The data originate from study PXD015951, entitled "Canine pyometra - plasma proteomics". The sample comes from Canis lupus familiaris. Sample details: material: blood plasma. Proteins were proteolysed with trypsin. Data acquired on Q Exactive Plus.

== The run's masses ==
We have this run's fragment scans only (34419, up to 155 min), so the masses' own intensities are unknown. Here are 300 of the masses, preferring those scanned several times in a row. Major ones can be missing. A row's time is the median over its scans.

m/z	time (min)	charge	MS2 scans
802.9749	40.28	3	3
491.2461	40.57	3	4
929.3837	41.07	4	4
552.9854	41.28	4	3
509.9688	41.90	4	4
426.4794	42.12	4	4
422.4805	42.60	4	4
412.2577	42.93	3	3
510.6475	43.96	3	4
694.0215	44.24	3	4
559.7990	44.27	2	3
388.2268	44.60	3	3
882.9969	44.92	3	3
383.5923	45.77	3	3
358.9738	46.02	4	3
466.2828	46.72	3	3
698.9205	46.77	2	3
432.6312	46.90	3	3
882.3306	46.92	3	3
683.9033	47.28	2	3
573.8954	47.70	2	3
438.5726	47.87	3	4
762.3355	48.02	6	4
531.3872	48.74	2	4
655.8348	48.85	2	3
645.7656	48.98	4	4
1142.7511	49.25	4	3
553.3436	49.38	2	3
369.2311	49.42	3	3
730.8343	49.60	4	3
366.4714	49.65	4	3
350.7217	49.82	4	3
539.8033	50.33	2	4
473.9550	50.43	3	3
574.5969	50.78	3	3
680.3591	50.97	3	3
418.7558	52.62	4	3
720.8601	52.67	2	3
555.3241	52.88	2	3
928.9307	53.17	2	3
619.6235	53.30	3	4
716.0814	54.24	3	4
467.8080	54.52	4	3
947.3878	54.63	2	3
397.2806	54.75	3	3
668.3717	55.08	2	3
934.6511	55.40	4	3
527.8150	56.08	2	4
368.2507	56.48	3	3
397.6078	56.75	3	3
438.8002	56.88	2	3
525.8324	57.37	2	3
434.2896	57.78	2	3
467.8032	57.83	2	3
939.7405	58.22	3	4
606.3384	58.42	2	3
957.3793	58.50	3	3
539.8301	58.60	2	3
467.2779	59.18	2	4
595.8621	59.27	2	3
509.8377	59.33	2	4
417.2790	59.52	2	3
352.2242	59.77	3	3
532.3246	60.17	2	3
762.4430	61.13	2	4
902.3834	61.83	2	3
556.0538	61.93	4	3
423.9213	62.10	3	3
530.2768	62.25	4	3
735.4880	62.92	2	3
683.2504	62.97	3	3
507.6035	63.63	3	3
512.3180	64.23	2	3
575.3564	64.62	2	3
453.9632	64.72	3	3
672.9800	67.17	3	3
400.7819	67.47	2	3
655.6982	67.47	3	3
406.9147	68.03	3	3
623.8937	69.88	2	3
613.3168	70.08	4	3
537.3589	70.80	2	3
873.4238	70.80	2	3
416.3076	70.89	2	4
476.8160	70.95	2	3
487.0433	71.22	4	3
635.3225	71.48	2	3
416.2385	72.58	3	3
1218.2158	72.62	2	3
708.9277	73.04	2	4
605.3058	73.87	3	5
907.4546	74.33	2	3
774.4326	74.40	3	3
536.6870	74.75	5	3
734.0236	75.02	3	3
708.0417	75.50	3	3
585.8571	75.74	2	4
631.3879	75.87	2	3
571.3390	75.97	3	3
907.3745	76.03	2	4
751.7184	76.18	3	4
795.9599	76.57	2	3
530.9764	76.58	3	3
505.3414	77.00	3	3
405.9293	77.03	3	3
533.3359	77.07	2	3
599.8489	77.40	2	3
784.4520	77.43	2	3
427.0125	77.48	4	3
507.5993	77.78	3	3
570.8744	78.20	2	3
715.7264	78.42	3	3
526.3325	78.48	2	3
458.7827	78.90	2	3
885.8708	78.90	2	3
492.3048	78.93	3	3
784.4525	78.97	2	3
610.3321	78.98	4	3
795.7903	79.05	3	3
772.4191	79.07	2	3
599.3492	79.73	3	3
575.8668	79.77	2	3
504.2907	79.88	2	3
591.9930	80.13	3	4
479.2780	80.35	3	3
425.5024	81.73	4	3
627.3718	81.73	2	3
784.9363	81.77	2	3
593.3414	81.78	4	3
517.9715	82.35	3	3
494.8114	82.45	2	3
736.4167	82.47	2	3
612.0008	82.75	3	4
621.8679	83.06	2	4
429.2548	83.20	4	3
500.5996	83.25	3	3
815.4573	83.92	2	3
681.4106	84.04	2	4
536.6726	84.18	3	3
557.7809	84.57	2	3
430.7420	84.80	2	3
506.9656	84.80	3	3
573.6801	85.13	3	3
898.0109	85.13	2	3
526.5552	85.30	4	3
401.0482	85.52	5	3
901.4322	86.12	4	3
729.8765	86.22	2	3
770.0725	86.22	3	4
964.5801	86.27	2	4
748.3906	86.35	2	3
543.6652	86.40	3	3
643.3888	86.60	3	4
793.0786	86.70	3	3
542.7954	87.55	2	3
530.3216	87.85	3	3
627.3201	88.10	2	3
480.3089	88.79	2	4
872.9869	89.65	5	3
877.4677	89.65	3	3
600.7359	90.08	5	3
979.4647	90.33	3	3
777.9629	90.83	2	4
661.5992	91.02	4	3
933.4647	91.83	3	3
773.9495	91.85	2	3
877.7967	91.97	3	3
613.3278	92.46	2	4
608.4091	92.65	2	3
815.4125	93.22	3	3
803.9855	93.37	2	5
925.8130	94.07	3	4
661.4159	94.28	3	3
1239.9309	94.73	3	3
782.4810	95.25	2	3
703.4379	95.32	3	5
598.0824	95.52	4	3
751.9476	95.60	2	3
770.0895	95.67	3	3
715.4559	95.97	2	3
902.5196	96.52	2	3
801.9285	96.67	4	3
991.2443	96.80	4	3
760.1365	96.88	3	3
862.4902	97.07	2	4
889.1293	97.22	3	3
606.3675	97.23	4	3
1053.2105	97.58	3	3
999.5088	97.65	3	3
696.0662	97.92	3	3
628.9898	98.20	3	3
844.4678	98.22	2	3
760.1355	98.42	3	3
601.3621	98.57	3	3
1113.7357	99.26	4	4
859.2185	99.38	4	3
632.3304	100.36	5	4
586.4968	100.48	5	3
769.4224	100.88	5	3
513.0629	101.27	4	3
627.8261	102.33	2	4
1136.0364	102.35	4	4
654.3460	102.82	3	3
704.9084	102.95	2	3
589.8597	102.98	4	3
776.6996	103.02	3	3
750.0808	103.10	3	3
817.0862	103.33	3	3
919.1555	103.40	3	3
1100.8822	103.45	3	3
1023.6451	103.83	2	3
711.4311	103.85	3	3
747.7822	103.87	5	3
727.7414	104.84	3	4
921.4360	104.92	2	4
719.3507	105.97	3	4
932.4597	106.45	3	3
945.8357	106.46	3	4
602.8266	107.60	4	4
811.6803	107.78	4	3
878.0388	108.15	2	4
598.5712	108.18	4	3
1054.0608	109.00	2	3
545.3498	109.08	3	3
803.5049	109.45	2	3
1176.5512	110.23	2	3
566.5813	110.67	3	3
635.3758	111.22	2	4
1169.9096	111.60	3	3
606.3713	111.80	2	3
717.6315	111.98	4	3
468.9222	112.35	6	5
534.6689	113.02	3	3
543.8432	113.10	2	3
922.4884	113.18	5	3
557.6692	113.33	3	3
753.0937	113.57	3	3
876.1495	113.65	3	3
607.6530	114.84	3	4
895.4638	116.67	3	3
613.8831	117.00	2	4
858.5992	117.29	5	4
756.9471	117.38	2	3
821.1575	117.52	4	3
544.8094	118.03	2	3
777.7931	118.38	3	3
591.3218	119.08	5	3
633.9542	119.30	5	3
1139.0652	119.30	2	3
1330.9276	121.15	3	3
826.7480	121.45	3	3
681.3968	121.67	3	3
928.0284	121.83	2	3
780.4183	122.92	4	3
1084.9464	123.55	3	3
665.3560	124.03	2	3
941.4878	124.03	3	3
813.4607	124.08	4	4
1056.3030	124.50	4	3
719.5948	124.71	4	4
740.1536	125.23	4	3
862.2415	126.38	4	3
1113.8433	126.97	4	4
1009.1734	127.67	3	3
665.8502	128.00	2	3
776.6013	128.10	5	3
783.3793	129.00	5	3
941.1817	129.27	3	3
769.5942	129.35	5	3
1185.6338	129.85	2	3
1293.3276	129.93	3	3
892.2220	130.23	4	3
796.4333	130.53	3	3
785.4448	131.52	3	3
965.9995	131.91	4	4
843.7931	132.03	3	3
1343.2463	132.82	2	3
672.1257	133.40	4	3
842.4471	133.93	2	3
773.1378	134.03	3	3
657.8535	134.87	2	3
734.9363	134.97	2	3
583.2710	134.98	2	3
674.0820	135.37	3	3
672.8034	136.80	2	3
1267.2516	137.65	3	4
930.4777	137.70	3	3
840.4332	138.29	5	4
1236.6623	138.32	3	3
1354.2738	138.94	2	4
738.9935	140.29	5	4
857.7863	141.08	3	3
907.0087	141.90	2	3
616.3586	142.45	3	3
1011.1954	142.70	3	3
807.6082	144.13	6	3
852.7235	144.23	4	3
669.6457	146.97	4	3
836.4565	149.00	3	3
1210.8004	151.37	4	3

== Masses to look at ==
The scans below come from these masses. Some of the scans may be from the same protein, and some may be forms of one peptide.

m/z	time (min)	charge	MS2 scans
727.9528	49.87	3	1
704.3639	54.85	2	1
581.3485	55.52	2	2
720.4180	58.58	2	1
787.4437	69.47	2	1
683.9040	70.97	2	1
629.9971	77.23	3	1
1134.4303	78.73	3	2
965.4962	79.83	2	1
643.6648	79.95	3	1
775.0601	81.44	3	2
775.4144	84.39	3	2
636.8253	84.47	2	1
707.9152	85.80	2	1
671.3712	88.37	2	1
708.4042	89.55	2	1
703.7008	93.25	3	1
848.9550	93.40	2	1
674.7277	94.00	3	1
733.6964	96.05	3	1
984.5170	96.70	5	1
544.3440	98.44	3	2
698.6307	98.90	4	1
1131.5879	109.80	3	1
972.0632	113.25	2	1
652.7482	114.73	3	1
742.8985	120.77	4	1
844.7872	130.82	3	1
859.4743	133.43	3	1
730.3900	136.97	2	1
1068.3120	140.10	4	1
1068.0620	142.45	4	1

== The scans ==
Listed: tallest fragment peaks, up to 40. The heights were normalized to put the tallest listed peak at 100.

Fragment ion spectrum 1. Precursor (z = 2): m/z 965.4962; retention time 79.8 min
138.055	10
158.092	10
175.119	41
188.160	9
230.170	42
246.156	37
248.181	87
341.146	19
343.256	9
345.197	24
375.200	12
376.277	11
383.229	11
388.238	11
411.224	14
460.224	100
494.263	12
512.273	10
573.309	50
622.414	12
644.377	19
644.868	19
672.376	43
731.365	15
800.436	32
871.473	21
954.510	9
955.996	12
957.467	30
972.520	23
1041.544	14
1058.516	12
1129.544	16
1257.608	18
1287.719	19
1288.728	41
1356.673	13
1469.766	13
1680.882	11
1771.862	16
Assignment: (+229.16)-DDLVQATPENIEEAR via the M+1 peak (almost certain)
Labelled peaks:
158.092 → y1-17
175.119 → y1
230.170 → cleaved tag
246.156 → y2
341.146 → int(PEN)
345.197 → b1
375.200 → y3
460.224 → b2
573.309 → b3
644.377 → a4
672.376 → b4
731.365 → y6
800.436 → b5
871.473 → b6
954.510 → b7-18
955.996 → precursor-18^2
957.467 → y8
972.520 → b7
1058.516 → y9
1129.544 → y10
1257.608 → y11
1356.673 → y12
1469.766 → y13

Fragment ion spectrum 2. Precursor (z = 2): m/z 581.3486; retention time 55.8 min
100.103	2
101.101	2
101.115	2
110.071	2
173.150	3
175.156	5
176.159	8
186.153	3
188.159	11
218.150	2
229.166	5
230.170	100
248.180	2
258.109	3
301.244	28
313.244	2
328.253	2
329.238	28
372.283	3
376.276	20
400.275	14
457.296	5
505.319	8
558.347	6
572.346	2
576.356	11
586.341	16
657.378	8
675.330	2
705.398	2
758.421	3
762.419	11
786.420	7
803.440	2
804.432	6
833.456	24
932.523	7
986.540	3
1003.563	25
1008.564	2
Assignment: (+229.16)-VAGEAEK(+229.16) (almost certain)
Labelled peaks:
230.170 → cleaved tag
258.109 → int(AGE)
301.244 → a1
329.238 → b1
372.283 → a2
376.276 → y1
400.275 → b2
457.296 → b3
505.319 → y2
558.347 → y3-18
572.346 → precursor-18^2
576.356 → y3
586.341 → b4
657.378 → b5
705.398 → y4
758.421 → a6
762.419 → y5
786.420 → b6
833.456 → y6

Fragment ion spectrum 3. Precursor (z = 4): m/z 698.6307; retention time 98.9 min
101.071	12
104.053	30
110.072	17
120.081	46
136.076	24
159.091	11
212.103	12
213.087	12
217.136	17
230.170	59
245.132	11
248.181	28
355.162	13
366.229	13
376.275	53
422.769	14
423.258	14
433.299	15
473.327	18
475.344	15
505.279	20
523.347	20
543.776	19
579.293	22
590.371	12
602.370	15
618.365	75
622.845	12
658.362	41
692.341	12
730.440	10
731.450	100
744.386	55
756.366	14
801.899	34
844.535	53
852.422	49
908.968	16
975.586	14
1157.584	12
Assignment: (+229.16)-STSIIIMLTDGDANVGESRPEK(+229.16) (almost certain)
Labelled peaks:
104.053 → Imm-M
217.136 → int(IM-28)
230.170 → cleaved tag
245.132 → int(IM)
376.275 → y1
423.258 → y5^2
505.279 → b3
590.371 → a4
602.370 → y3
618.365 → b4
622.845 → y9^2
658.362 → y10^2
731.450 → b5
744.386 → y12^2
801.899 → y13^2
844.535 → b6
852.422 → y14^2
908.968 → y15^2

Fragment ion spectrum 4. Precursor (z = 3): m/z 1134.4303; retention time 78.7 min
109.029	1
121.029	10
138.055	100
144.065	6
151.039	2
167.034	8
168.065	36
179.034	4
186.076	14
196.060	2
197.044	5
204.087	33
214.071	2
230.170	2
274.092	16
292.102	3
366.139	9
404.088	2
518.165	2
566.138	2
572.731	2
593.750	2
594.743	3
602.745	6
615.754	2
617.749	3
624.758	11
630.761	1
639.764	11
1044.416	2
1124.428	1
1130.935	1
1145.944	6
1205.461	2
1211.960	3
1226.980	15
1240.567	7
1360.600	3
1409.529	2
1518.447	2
Assignment: unidentified

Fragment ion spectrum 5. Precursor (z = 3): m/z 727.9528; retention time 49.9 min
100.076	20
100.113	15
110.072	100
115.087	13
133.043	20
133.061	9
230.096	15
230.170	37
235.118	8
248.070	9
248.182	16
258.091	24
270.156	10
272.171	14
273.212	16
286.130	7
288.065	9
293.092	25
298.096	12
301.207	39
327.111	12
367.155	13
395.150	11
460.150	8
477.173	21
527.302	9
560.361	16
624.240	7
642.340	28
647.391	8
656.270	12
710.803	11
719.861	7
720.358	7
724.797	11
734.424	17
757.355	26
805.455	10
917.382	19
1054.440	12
Assignment: no reliable match

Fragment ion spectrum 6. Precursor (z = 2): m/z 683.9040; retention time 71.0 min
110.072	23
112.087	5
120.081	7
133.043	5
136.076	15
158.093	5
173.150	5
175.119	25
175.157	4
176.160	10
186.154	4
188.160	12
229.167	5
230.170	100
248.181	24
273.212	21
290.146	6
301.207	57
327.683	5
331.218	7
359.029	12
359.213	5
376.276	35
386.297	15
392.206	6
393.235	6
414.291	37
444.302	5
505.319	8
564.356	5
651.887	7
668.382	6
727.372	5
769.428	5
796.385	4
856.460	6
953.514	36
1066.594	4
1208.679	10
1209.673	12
Assignment: (+229.16)-ALPSTYEK(+229.16) (almost certain)
Labelled peaks:
136.076 → Imm-Y
230.170 → cleaved tag
273.212 → a1
301.207 → b1
376.276 → y1
386.297 → a2
414.291 → b2
505.319 → y2
668.382 → y3
769.428 → y4
856.460 → y5
953.514 → y6
1066.594 → y7

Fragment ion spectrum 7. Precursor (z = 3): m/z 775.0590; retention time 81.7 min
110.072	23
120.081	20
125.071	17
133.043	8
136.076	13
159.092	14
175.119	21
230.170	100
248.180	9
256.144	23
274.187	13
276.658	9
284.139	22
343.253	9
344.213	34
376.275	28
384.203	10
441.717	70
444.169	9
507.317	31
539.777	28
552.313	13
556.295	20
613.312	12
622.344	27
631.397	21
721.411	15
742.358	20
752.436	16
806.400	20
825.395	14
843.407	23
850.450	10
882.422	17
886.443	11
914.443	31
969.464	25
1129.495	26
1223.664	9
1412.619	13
Assignment: (+229.16)-GHGATNDLTFTEEVDMK(+229.16) (almost certain)
Labelled peaks:
110.072 → Imm-H
120.081 → Imm-F
230.170 → cleaved tag
276.658 → b4^2
376.275 → y1
384.203 → b6^2
441.717 → b7^2
507.317 → y2
539.777 → b9-18^2
552.313 → b4
613.312 → b10-18^2
622.344 → y3
721.411 → y4
850.450 → y5
882.422 → b7
886.443 → y13^2
Further peaks fit a co-eluting peptide: (+229.16)-NPDGETAPWC(+57.02)YTTNSEVR (3+), giving y1 175.119, y2 274.187, b3 556.295, b5 742.358, y7 806.400, b6 843.407, b7 914.443, y8 969.464, y9 1129.495, y11 1412.619

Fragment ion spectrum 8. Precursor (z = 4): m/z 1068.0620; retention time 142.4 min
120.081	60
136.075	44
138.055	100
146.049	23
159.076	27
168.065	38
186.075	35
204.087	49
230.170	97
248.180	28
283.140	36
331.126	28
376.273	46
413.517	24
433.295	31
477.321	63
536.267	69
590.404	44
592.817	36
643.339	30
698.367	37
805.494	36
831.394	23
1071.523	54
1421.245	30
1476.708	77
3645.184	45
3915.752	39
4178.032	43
Assignment: (+229.16)-HFEIEADIYEPQGISTLDAEASFITNDLLGSALTK(+229.16) via the M+2 peak (about even)
Labelled peaks:
120.081 → Imm-F
136.075 → Imm-Y
159.076 → int(AS)
230.170 → cleaved tag
283.140 → int(PQG)
331.126 → int(TND)
376.273 → y1
477.321 → y2
536.267 → b7^2
590.404 → y3
643.339 → b3
805.494 → y6
1071.523 → b7
1476.708 → b10

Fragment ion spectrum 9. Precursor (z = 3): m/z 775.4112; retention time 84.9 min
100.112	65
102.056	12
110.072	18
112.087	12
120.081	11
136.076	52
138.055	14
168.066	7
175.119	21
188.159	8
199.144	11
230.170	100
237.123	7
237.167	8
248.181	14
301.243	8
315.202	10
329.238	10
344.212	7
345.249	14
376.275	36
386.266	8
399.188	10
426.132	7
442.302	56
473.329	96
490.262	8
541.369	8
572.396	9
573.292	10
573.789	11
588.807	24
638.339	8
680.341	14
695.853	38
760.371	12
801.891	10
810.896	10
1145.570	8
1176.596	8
Assignment: (+229.16)-ALLC(+57.02)TVASTEDTC(+57.02)PEAK(+229.16) (about even)
Labelled peaks:
102.056 → Imm-E
230.170 → cleaved tag
376.275 → y1
760.371 → y12-17^2
810.896 → y13-17^2

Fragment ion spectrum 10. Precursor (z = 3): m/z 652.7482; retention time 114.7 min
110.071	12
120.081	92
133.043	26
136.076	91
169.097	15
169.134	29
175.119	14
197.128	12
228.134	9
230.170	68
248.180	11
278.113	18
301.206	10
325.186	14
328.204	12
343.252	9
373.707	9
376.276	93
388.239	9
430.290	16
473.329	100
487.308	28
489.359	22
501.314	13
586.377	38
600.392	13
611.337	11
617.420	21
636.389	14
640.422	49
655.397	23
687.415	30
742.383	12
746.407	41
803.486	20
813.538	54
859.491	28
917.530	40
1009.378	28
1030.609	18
Assignment: (+229.16)-LSPIYNLIPVQIK(+229.16) (almost certain)
Labelled peaks:
136.076 → Imm-Y
230.170 → cleaved tag
325.186 → int(PVQ)
343.252 → b1
376.276 → y1
430.290 → b2
489.359 → y2
600.392 → y3-17
617.420 → y3
640.422 → b4
803.486 → b5
813.538 → y5
917.530 → b6
1030.609 → b7

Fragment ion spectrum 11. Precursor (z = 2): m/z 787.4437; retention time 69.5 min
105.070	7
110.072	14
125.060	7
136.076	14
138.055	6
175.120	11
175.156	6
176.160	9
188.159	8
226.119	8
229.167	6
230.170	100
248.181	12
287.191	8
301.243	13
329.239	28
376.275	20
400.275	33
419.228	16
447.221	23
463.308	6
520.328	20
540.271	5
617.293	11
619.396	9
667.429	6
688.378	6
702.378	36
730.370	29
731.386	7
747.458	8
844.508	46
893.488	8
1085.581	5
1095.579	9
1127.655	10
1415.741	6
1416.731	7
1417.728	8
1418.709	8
Assignment: (+229.16)-GC(+57.02)P(+15.99)GLPGAVGSK(+229.16) (more likely than not)
Labelled peaks:
226.119 → int(PGA)
230.170 → cleaved tag
287.191 → b1
376.275 → y1
419.228 → a2
447.221 → b2
463.308 → y2
520.328 → y3
617.293 → b4
619.396 → y4
702.378 → a5
730.370 → b5
747.458 → y6
844.508 → y7
1127.655 → y10

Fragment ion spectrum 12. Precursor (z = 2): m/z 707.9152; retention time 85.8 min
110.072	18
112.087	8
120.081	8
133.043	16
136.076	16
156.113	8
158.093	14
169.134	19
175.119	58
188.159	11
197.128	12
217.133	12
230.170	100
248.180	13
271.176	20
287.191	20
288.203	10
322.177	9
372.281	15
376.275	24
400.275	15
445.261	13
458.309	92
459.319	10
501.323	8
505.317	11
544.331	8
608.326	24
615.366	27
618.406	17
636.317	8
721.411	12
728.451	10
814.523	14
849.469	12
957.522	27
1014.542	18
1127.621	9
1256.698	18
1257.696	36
Assignment: (+229.16)-GLTNINDGLLR (almost certain)
Labelled peaks:
112.087 → Imm-R-17
158.093 → y1-17
175.119 → y1
230.170 → cleaved tag
271.176 → y2-17
287.191 → b1
288.203 → y2
372.281 → a2
400.275 → b2
458.309 → y4
501.323 → b3
615.366 → b4
728.451 → b5
957.522 → b7
1014.542 → b8
1127.621 → b9

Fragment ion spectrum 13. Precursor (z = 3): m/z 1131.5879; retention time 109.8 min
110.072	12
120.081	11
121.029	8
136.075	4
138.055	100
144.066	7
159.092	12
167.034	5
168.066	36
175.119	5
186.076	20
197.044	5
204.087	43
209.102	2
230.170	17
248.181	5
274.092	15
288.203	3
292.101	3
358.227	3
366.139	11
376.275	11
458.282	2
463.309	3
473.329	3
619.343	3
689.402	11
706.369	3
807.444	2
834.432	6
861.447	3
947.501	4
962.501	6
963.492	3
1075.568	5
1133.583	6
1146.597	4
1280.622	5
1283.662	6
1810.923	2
Assignment: (+229.16)-QGFGSQLGEFWLGNENIHALTAQGTSELR via the M+3 peak (highly likely)
Labelled peaks:
110.072 → Imm-H
120.081 → Imm-F
159.092 → Imm-W
175.119 → y1
230.170 → cleaved tag
288.203 → y2
358.227 → b1
619.343 → b4
706.369 → b5
834.432 → b6
861.447 → y8
947.501 → b7
962.501 → y9
1075.568 → y10
1133.583 → b9
1146.597 → y11
1280.622 → b10
1283.662 → y12
1810.923 → y17

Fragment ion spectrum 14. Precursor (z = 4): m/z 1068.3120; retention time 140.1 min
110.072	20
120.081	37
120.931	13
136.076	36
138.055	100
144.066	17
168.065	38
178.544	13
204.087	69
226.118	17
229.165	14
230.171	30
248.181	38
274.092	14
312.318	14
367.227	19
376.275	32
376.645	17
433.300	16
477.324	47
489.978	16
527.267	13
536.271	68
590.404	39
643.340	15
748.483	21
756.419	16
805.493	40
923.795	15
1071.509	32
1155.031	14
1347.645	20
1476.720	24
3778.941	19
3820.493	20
Assignment: (+229.16)-HFEIEADIYEPQGISTLDAEASFITNDLLGSALTK(+229.16) via the M+3 peak (highly likely)
Labelled peaks:
110.072 → Imm-H
120.081 → Imm-F
136.076 → Imm-Y
226.118 → int(PQ)
230.171 → cleaved tag
367.227 → b1
376.275 → y1
477.324 → y2
527.267 → b7-18^2
536.271 → b7^2
590.404 → y3
643.340 → b3
748.483 → y5
756.419 → b4
805.493 → y6
1476.720 → b10

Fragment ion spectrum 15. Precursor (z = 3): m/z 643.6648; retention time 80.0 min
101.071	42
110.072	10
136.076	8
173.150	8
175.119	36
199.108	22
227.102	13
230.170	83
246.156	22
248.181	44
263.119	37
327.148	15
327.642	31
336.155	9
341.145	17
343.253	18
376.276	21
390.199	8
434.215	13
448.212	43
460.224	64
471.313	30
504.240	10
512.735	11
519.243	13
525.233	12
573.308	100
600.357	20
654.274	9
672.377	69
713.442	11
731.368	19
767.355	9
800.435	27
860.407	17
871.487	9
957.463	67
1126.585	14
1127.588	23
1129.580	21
Assignment: (+229.16)-DDLVQATPENIEEAR (almost certain)
Labelled peaks:
101.071 → Imm-Q
175.119 → y1
199.108 → int(TP)
227.102 → int(PE)
230.170 → cleaved tag
246.156 → y2
341.145 → int(PEN)
460.224 → b2
504.240 → y4
573.308 → b3
672.377 → b4
731.368 → y6
800.435 → b5
860.407 → y7
957.463 → y8

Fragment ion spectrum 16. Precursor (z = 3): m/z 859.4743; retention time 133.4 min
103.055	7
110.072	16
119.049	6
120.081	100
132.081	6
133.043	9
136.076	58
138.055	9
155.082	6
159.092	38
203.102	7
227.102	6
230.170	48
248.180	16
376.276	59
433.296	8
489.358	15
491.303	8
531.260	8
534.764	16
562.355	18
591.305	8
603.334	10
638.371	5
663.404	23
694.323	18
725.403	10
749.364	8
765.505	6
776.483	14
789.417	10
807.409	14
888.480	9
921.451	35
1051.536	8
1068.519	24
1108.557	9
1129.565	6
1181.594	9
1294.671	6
Assignment: (+229.16)-GEDYLNFILFSGDVITWK(+229.16) via the M+1 peak (highly likely)
Labelled peaks:
120.081 → Imm-F
136.076 → Imm-Y
159.092 → Imm-W
230.170 → cleaved tag
376.276 → y1
531.260 → b3
562.355 → y2
663.404 → y3
694.323 → b4
776.483 → y4
807.409 → b5
921.451 → b6
1068.519 → b7
1181.594 → b8

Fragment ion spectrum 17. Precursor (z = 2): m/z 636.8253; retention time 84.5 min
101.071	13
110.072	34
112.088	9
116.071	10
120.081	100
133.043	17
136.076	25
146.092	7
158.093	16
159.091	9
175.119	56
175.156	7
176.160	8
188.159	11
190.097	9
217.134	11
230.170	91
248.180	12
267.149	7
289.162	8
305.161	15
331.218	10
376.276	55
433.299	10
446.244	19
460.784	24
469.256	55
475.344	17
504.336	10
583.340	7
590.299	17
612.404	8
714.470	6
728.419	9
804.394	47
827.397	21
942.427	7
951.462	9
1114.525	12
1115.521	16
Assignment: (+229.16)-TDGSVDFFR (almost certain)
Labelled peaks:
112.088 → Imm-R-17
120.081 → Imm-F
158.093 → y1-17
175.119 → y1
230.170 → cleaved tag
305.161 → y2-17
331.218 → b1
446.244 → b2
469.256 → y3
590.299 → b4
804.394 → b6
827.397 → y7
942.427 → y8
951.462 → b7

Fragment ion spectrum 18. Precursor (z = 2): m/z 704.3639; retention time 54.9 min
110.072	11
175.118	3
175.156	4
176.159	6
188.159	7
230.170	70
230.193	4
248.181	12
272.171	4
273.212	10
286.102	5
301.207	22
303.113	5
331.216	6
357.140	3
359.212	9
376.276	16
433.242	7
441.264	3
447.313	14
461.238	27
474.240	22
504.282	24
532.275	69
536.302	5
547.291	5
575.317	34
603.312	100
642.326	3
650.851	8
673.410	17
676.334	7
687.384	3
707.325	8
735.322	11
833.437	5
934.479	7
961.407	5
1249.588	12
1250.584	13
Assignment: (+229.16)-EDTC(+57.02)PEAK(+229.16) (almost certain)
Labelled peaks:
230.170 → cleaved tag
331.216 → a1
359.212 → b1
376.276 → y1
447.313 → y2
474.240 → b2
547.291 → a3
673.410 → y4
707.325 → a4
735.322 → b4
833.437 → y5
934.479 → y6
961.407 → b6

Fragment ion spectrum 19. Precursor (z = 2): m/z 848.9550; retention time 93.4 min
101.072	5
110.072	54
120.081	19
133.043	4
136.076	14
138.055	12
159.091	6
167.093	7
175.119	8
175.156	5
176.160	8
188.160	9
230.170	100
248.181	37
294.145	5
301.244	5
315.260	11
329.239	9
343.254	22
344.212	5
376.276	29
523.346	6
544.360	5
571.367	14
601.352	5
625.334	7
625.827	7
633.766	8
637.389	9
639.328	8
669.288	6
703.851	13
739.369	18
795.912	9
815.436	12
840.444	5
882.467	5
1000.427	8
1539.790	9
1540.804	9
Assignment: (+229.16)-LLDEDMNNFK(+229.16) (almost certain)
Labelled peaks:
120.081 → Imm-F
230.170 → cleaved tag
315.260 → a1
343.254 → b1
376.276 → y1
523.346 → y2
571.367 → b3
637.389 → y3
815.436 → b5
840.444 → precursor-17^2
882.467 → y5

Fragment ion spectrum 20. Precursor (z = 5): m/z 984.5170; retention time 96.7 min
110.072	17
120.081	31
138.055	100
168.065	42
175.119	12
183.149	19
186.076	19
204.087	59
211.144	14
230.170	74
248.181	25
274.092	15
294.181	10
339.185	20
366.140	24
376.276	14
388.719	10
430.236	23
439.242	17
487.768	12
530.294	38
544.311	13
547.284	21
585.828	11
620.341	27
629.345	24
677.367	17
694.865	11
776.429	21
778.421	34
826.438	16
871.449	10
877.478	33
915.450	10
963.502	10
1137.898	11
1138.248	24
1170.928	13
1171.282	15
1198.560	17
Assignment: (+229.16)-YHFVTPLTSMVVTK(+229.16)PEDNEDQTAIADK(+229.16)PGEGPVDTEAAR via the M+2 peak (highly likely)
Labelled peaks:
110.072 → Imm-H
120.081 → Imm-F
175.119 → y1
183.149 → int(PL-28)
211.144 → int(PL)
230.170 → cleaved tag
339.185 → b3^2
388.719 → b4^2
430.236 → b5-18^2
439.242 → b5^2
487.768 → b6^2
530.294 → b2
544.311 → b7^2
547.284 → y5
585.828 → b8-18^2
629.345 → b9-18^2
677.367 → b3
694.865 → b10-18^2
776.429 → b4
778.421 → y13^2
871.449 → y15^2
877.478 → b5
915.450 → y9
963.502 → y17^2
1137.898 → y28^3
1170.928 → y29^3
1198.560 → y12

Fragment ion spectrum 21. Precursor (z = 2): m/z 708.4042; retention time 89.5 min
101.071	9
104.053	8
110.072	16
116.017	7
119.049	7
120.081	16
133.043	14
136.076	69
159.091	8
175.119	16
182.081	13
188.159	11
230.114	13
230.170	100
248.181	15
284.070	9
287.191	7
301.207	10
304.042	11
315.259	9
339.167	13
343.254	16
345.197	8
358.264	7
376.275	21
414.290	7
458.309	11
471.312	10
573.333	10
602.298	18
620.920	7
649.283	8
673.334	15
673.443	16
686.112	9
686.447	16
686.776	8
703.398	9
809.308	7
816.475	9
Assignment: (+229.16)-GLTNIN(+0.98)DGLLR (about even); or (+229.16)-GLTN(+0.98)INDGLLR (less likely)
Same sequence; the site is what is uncertain.
Labelled peaks (best match):
175.119 → y1
230.170 → cleaved tag
287.191 → b1
458.309 → y4
573.333 → y5

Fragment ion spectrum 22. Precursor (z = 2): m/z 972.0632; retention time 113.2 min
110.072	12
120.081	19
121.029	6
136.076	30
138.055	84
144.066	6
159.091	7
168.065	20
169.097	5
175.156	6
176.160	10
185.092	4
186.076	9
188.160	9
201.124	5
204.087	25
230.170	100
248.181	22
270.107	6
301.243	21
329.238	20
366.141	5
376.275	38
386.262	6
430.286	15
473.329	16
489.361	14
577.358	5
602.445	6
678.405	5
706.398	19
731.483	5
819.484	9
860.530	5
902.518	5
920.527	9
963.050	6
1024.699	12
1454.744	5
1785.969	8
Assignment: (+229.16)-VTFELTYEELLK(+229.16) (almost certain)
Labelled peaks:
120.081 → Imm-F
136.076 → Imm-Y
230.170 → cleaved tag
301.243 → a1
329.238 → b1
376.275 → y1
430.286 → b2
489.361 → y2
577.358 → b3
602.445 → y3
678.405 → a4
706.398 → b4
731.483 → y4
819.484 → b5
860.530 → y5
902.518 → b6-18
920.527 → b6
963.050 → precursor-18^2

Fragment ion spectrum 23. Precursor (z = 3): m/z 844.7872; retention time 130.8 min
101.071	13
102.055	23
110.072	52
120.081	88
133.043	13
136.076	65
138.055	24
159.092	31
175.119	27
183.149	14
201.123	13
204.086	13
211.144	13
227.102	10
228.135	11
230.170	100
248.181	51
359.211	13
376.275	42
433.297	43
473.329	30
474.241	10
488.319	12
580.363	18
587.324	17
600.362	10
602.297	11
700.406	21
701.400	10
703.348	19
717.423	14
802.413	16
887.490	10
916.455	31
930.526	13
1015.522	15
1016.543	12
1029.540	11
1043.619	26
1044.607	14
Assignment: (+229.16)-GEGETVNISSDGIIDDVISLIR via the M+1 peak (highly likely)
Labelled peaks:
102.055 → Imm-E
175.119 → y1
230.170 → cleaved tag
488.319 → y4
602.297 → b4
703.348 → b5
802.413 → b6
916.455 → b7
930.526 → y8
1029.540 → b8
1043.619 → y9

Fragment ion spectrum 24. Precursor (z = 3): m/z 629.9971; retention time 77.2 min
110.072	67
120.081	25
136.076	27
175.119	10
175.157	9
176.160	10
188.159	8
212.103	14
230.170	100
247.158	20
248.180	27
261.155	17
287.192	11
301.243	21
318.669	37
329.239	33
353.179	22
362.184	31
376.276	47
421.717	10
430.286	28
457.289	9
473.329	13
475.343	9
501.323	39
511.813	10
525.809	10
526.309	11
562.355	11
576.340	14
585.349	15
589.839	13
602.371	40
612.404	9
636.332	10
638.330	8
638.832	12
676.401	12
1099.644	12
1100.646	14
Assignment: (+229.16)-GPHDSFAN(+0.98)GVNWK(+229.16) (highly likely)
Labelled peaks:
110.072 → Imm-H
120.081 → Imm-F
230.170 → cleaved tag
261.155 → b3^2
287.192 → b1
318.669 → b4^2
353.179 → b5-18^2
362.184 → b5^2
376.276 → y1
562.355 → y2
636.332 → b4
676.401 → y3

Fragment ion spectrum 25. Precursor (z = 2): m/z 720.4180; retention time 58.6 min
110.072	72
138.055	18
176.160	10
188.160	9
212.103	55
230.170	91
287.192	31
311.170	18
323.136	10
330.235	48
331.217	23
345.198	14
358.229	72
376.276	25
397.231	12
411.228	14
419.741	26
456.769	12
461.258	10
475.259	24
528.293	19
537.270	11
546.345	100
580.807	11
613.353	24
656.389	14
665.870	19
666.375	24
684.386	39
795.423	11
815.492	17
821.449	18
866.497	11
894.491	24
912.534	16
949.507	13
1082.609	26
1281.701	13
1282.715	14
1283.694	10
Assignment: (+229.16)-GAP(+15.99)GPP(+15.99)GVP(+15.99)GK(+229.16) (more likely than not)
Labelled peaks:
230.170 → cleaved tag
287.192 → b1
330.235 → a2
358.229 → b2
376.276 → y1
456.769 → y7^2
528.293 → b4
537.270 → int(P(+15.99)GPP(+15.99)GV)
546.345 → y3
795.423 → b7
815.492 → y6
866.497 → a8
894.491 → b8
912.534 → y7
1082.609 → y9

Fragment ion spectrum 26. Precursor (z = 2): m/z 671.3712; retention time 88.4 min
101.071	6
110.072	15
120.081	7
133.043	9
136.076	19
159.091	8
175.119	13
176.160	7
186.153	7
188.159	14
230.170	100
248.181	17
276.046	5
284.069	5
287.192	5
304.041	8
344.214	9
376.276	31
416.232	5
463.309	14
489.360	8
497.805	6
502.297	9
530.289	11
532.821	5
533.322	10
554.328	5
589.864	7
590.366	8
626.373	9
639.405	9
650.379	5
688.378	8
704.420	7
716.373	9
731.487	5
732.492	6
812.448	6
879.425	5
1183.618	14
Assignment: (+229.16)-GGWWYSK(+229.16) (almost certain)
Labelled peaks:
136.076 → Imm-Y
159.091 → Imm-W
230.170 → cleaved tag
287.192 → b1
344.214 → b2
376.276 → y1
463.309 → y2
502.297 → a3
530.289 → b3
626.373 → y3
688.378 → a4
716.373 → b4
812.448 → y4

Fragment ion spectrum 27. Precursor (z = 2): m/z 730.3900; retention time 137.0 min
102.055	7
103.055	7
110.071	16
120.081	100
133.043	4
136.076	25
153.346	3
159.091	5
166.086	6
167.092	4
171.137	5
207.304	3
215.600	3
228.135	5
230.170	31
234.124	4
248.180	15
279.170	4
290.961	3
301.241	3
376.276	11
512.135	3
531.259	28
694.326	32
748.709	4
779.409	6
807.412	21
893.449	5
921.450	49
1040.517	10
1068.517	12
Assignment: (+229.16)-GEDYLNFILF (almost certain)
Labelled peaks:
102.055 → Imm-E
120.081 → Imm-F
136.076 → Imm-Y
166.086 → y1
228.135 → int(LN)
230.170 → cleaved tag
279.170 → y2
531.259 → b3
694.326 → b4
779.409 → a5
807.412 → b5
893.449 → a6
921.450 → b6
1040.517 → a7
1068.517 → b7

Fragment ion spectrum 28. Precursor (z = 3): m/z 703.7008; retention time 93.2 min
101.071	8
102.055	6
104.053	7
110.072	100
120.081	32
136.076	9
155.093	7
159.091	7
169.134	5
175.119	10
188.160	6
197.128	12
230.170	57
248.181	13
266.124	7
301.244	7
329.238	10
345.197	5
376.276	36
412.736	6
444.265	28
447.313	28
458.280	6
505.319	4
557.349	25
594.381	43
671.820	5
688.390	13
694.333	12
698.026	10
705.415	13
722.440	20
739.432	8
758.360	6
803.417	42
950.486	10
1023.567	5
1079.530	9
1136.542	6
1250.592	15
Assignment: (+229.16)-VDLMDFEGNHQFAK(+229.16) (almost certain)
Labelled peaks:
101.071 → Imm-Q
102.055 → Imm-E
104.053 → Imm-M
110.072 → Imm-H
120.081 → Imm-F
230.170 → cleaved tag
266.124 → int(HQ)
301.244 → a1
329.238 → b1
376.276 → y1
444.265 → b2
447.313 → y2
557.349 → b3
594.381 → y3
688.390 → b4
694.333 → b10^2
698.026 → precursor-17^3
705.415 → y4-17
722.440 → y4
758.360 → b11^2
803.417 → b5
950.486 → b6
1079.530 → b7
1136.542 → b8
1250.592 → b9

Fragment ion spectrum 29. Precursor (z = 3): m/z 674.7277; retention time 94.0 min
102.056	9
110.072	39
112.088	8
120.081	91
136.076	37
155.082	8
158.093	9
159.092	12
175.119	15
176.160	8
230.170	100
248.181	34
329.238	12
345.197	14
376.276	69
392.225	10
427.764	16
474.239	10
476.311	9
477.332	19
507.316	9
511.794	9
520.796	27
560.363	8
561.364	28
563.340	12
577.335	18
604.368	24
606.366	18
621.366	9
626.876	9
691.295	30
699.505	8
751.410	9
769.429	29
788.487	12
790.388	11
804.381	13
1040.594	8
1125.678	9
Assignment: (+229.16)-RPWNVASLVYETK(+229.16) via the M+1 peak (almost certain)
Labelled peaks:
102.056 → Imm-E
112.088 → Imm-R-17
136.076 → Imm-Y
159.092 → Imm-W
230.170 → cleaved tag
376.276 → y1
392.225 → b4^2
477.332 → y2
511.794 → b7-18^2
520.796 → b7^2
577.335 → b8^2
606.366 → y3
626.876 → b9^2
751.410 → y4-18
769.429 → y4
1040.594 → b7

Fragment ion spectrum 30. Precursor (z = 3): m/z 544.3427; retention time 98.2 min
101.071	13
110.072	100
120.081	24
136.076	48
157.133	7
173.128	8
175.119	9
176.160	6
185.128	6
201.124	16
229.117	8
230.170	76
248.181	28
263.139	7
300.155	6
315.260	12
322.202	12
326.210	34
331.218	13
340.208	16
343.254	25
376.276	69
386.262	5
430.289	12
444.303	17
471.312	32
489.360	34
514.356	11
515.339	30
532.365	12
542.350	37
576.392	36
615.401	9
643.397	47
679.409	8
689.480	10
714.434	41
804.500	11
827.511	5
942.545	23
Assignment: (+229.16)-LTAQALDLSLK(+229.16) (almost certain)
Labelled peaks:
101.071 → Imm-Q
230.170 → cleaved tag
300.155 → int(ALD)
315.260 → a1
343.254 → b1
376.276 → y1
444.303 → b2
489.360 → y2
515.339 → b3
576.392 → y3
615.401 → a4
643.397 → b4
689.480 → y4
714.434 → b5
804.500 → y5
827.511 → b6
942.545 → b7

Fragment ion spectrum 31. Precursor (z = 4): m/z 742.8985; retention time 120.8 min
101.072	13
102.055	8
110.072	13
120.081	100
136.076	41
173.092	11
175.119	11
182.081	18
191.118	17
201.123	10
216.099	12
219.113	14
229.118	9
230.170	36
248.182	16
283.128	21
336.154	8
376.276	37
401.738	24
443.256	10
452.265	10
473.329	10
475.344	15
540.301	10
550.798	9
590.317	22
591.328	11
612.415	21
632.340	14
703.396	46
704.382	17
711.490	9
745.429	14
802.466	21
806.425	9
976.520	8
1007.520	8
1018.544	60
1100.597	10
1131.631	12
Assignment: unassigned

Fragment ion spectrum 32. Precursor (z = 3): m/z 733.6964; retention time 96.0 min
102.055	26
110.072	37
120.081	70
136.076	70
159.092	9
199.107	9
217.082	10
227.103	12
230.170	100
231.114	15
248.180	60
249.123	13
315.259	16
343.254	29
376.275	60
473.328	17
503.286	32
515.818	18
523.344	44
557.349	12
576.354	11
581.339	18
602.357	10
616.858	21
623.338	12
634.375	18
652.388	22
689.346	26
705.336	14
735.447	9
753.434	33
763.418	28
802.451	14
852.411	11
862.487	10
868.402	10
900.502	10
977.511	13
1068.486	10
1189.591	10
Assignment: (+229.16)-LC(+57.02)ADYSENTFTEYK(+229.16) (more likely than not)
Labelled peaks:
102.055 → Imm-E
120.081 → Imm-F
136.076 → Imm-Y
230.170 → cleaved tag
315.259 → a1
343.254 → b1
376.275 → y1
503.286 → b2
689.346 → b4
852.411 → b5
1068.486 → b7

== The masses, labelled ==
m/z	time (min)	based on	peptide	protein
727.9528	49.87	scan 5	unknown	-
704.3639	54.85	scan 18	(+229.16)-EDTC(+57.02)PEAK(+229.16)	FCN2
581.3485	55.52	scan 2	(+229.16)-VAGEAEK(+229.16)	FCN2
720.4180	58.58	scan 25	(+229.16)-GAP(+15.99)GPP(+15.99)GVP(+15.99)GK(+229.16) (uncertain)	FCN2, if the peptide is right
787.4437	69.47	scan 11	(+229.16)-GC(+57.02)P(+15.99)GLPGAVGSK(+229.16) (uncertain)	FCN2, if the peptide is right
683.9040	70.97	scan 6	(+229.16)-ALPSTYEK(+229.16)	Complement component C9 (A0A8C0SMY1)
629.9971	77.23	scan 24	(+229.16)-GPHDSFAN(+0.98)GVNWK(+229.16)	FCN2
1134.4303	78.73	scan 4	unknown	-
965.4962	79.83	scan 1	(+229.16)-DDLVQATPENIEEAR via the M+1 peak	ITIH3
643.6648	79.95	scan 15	(+229.16)-DDLVQATPENIEEAR	ITIH3
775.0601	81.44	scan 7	(+229.16)-GHGATNDLTFTEEVDMK(+229.16)	ITIH3
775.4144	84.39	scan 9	(+229.16)-ALLC(+57.02)TVASTEDTC(+57.02)PEAK(+229.16) (uncertain)	FCN2, if the peptide is right
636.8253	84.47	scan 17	(+229.16)-TDGSVDFFR	FCN2
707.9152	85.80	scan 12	(+229.16)-GLTNINDGLLR	ITIH3
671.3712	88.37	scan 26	(+229.16)-GGWWYSK(+229.16)	FCN2
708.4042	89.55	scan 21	(+229.16)-GLTNIN(+0.98)DGLLR (only a guess)	ITIH3, if the peptide is right
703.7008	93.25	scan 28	(+229.16)-VDLMDFEGNHQFAK(+229.16)	FCN2
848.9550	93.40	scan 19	(+229.16)-LLDEDMNNFK(+229.16)	ITIH3
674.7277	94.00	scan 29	(+229.16)-RPWNVASLVYETK(+229.16) via the M+1 peak	Complement component C9 (A0A8C0SMY1)
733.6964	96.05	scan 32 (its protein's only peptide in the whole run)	(+229.16)-LC(+57.02)ADYSENTFTEYK(+229.16) (uncertain)	GC of Bos taurus, a contaminant, if the peptide is right (rests on one peptide)
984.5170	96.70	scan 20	(+229.16)-YHFVTPLTSMVVTK(+229.16)PEDNEDQTAIADK(+229.16)PGEGPVDTEAAR via the M+2 peak	ITIH3
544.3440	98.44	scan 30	(+229.16)-LTAQALDLSLK(+229.16)	ITIH3
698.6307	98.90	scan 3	(+229.16)-STSIIIMLTDGDANVGESRPEK(+229.16)	ITIH3
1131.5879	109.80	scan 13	(+229.16)-QGFGSQLGEFWLGNENIHALTAQGTSELR via the M+3 peak	FCN2
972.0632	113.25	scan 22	(+229.16)-VTFELTYEELLK(+229.16)	ITIH3
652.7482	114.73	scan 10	(+229.16)-LSPIYNLIPVQIK(+229.16)	Complement component C9 (A0A8C0SMY1)
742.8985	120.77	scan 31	unknown	-
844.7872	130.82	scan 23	(+229.16)-GEGETVNISSDGIIDDVISLIR via the M+1 peak	Complement component C9 (A0A8C0SMY1)
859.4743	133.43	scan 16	(+229.16)-GEDYLNFILFSGDVITWK(+229.16) via the M+1 peak	ITIH3
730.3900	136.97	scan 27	(+229.16)-GEDYLNFILF	ITIH3
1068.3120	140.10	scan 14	(+229.16)-HFEIEADIYEPQGISTLDAEASFITNDLLGSALTK(+229.16) via the M+3 peak	ITIH3
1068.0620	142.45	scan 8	(+229.16)-HFEIEADIYEPQGISTLDAEASFITNDLLGSALTK(+229.16) via the M+2 peak (uncertain)	ITIH3, if the peptide is right

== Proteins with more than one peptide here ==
- Scans 1, 3, 7, 12, 14, 15, 16, 19, 20, 22, 27 and 30: 11 peptides of Inter-alpha-trypsin inhibitor heavy chain H3 (ITIH3, A0A8P0SJ97). These scans cover residues 150-161, 181-215, 316-348, 358-368, 386-407, 507-516, 521-537 and 581-630 of its 891 residues. Scans 8 and 21 may belong here too.
- Scans 2, 13, 17, 18, 24, 26 and 28: 7 peptides of Ficolin 2 (FCN2, A0A8C0PRX5). These scans cover residues 26-33, 158-166, 173-215, 221-227, 272-278 and 291-303 of its 322 residues. Scans 9, 11 and 25 may belong here too.
- Scans 6, 10, 23 and 29: 4 peptides of Complement component C9 (C9, A0A8C0SMY1). These scans cover residues 196-208, 329-336, 412-433 and 477-489 of its 568 residues.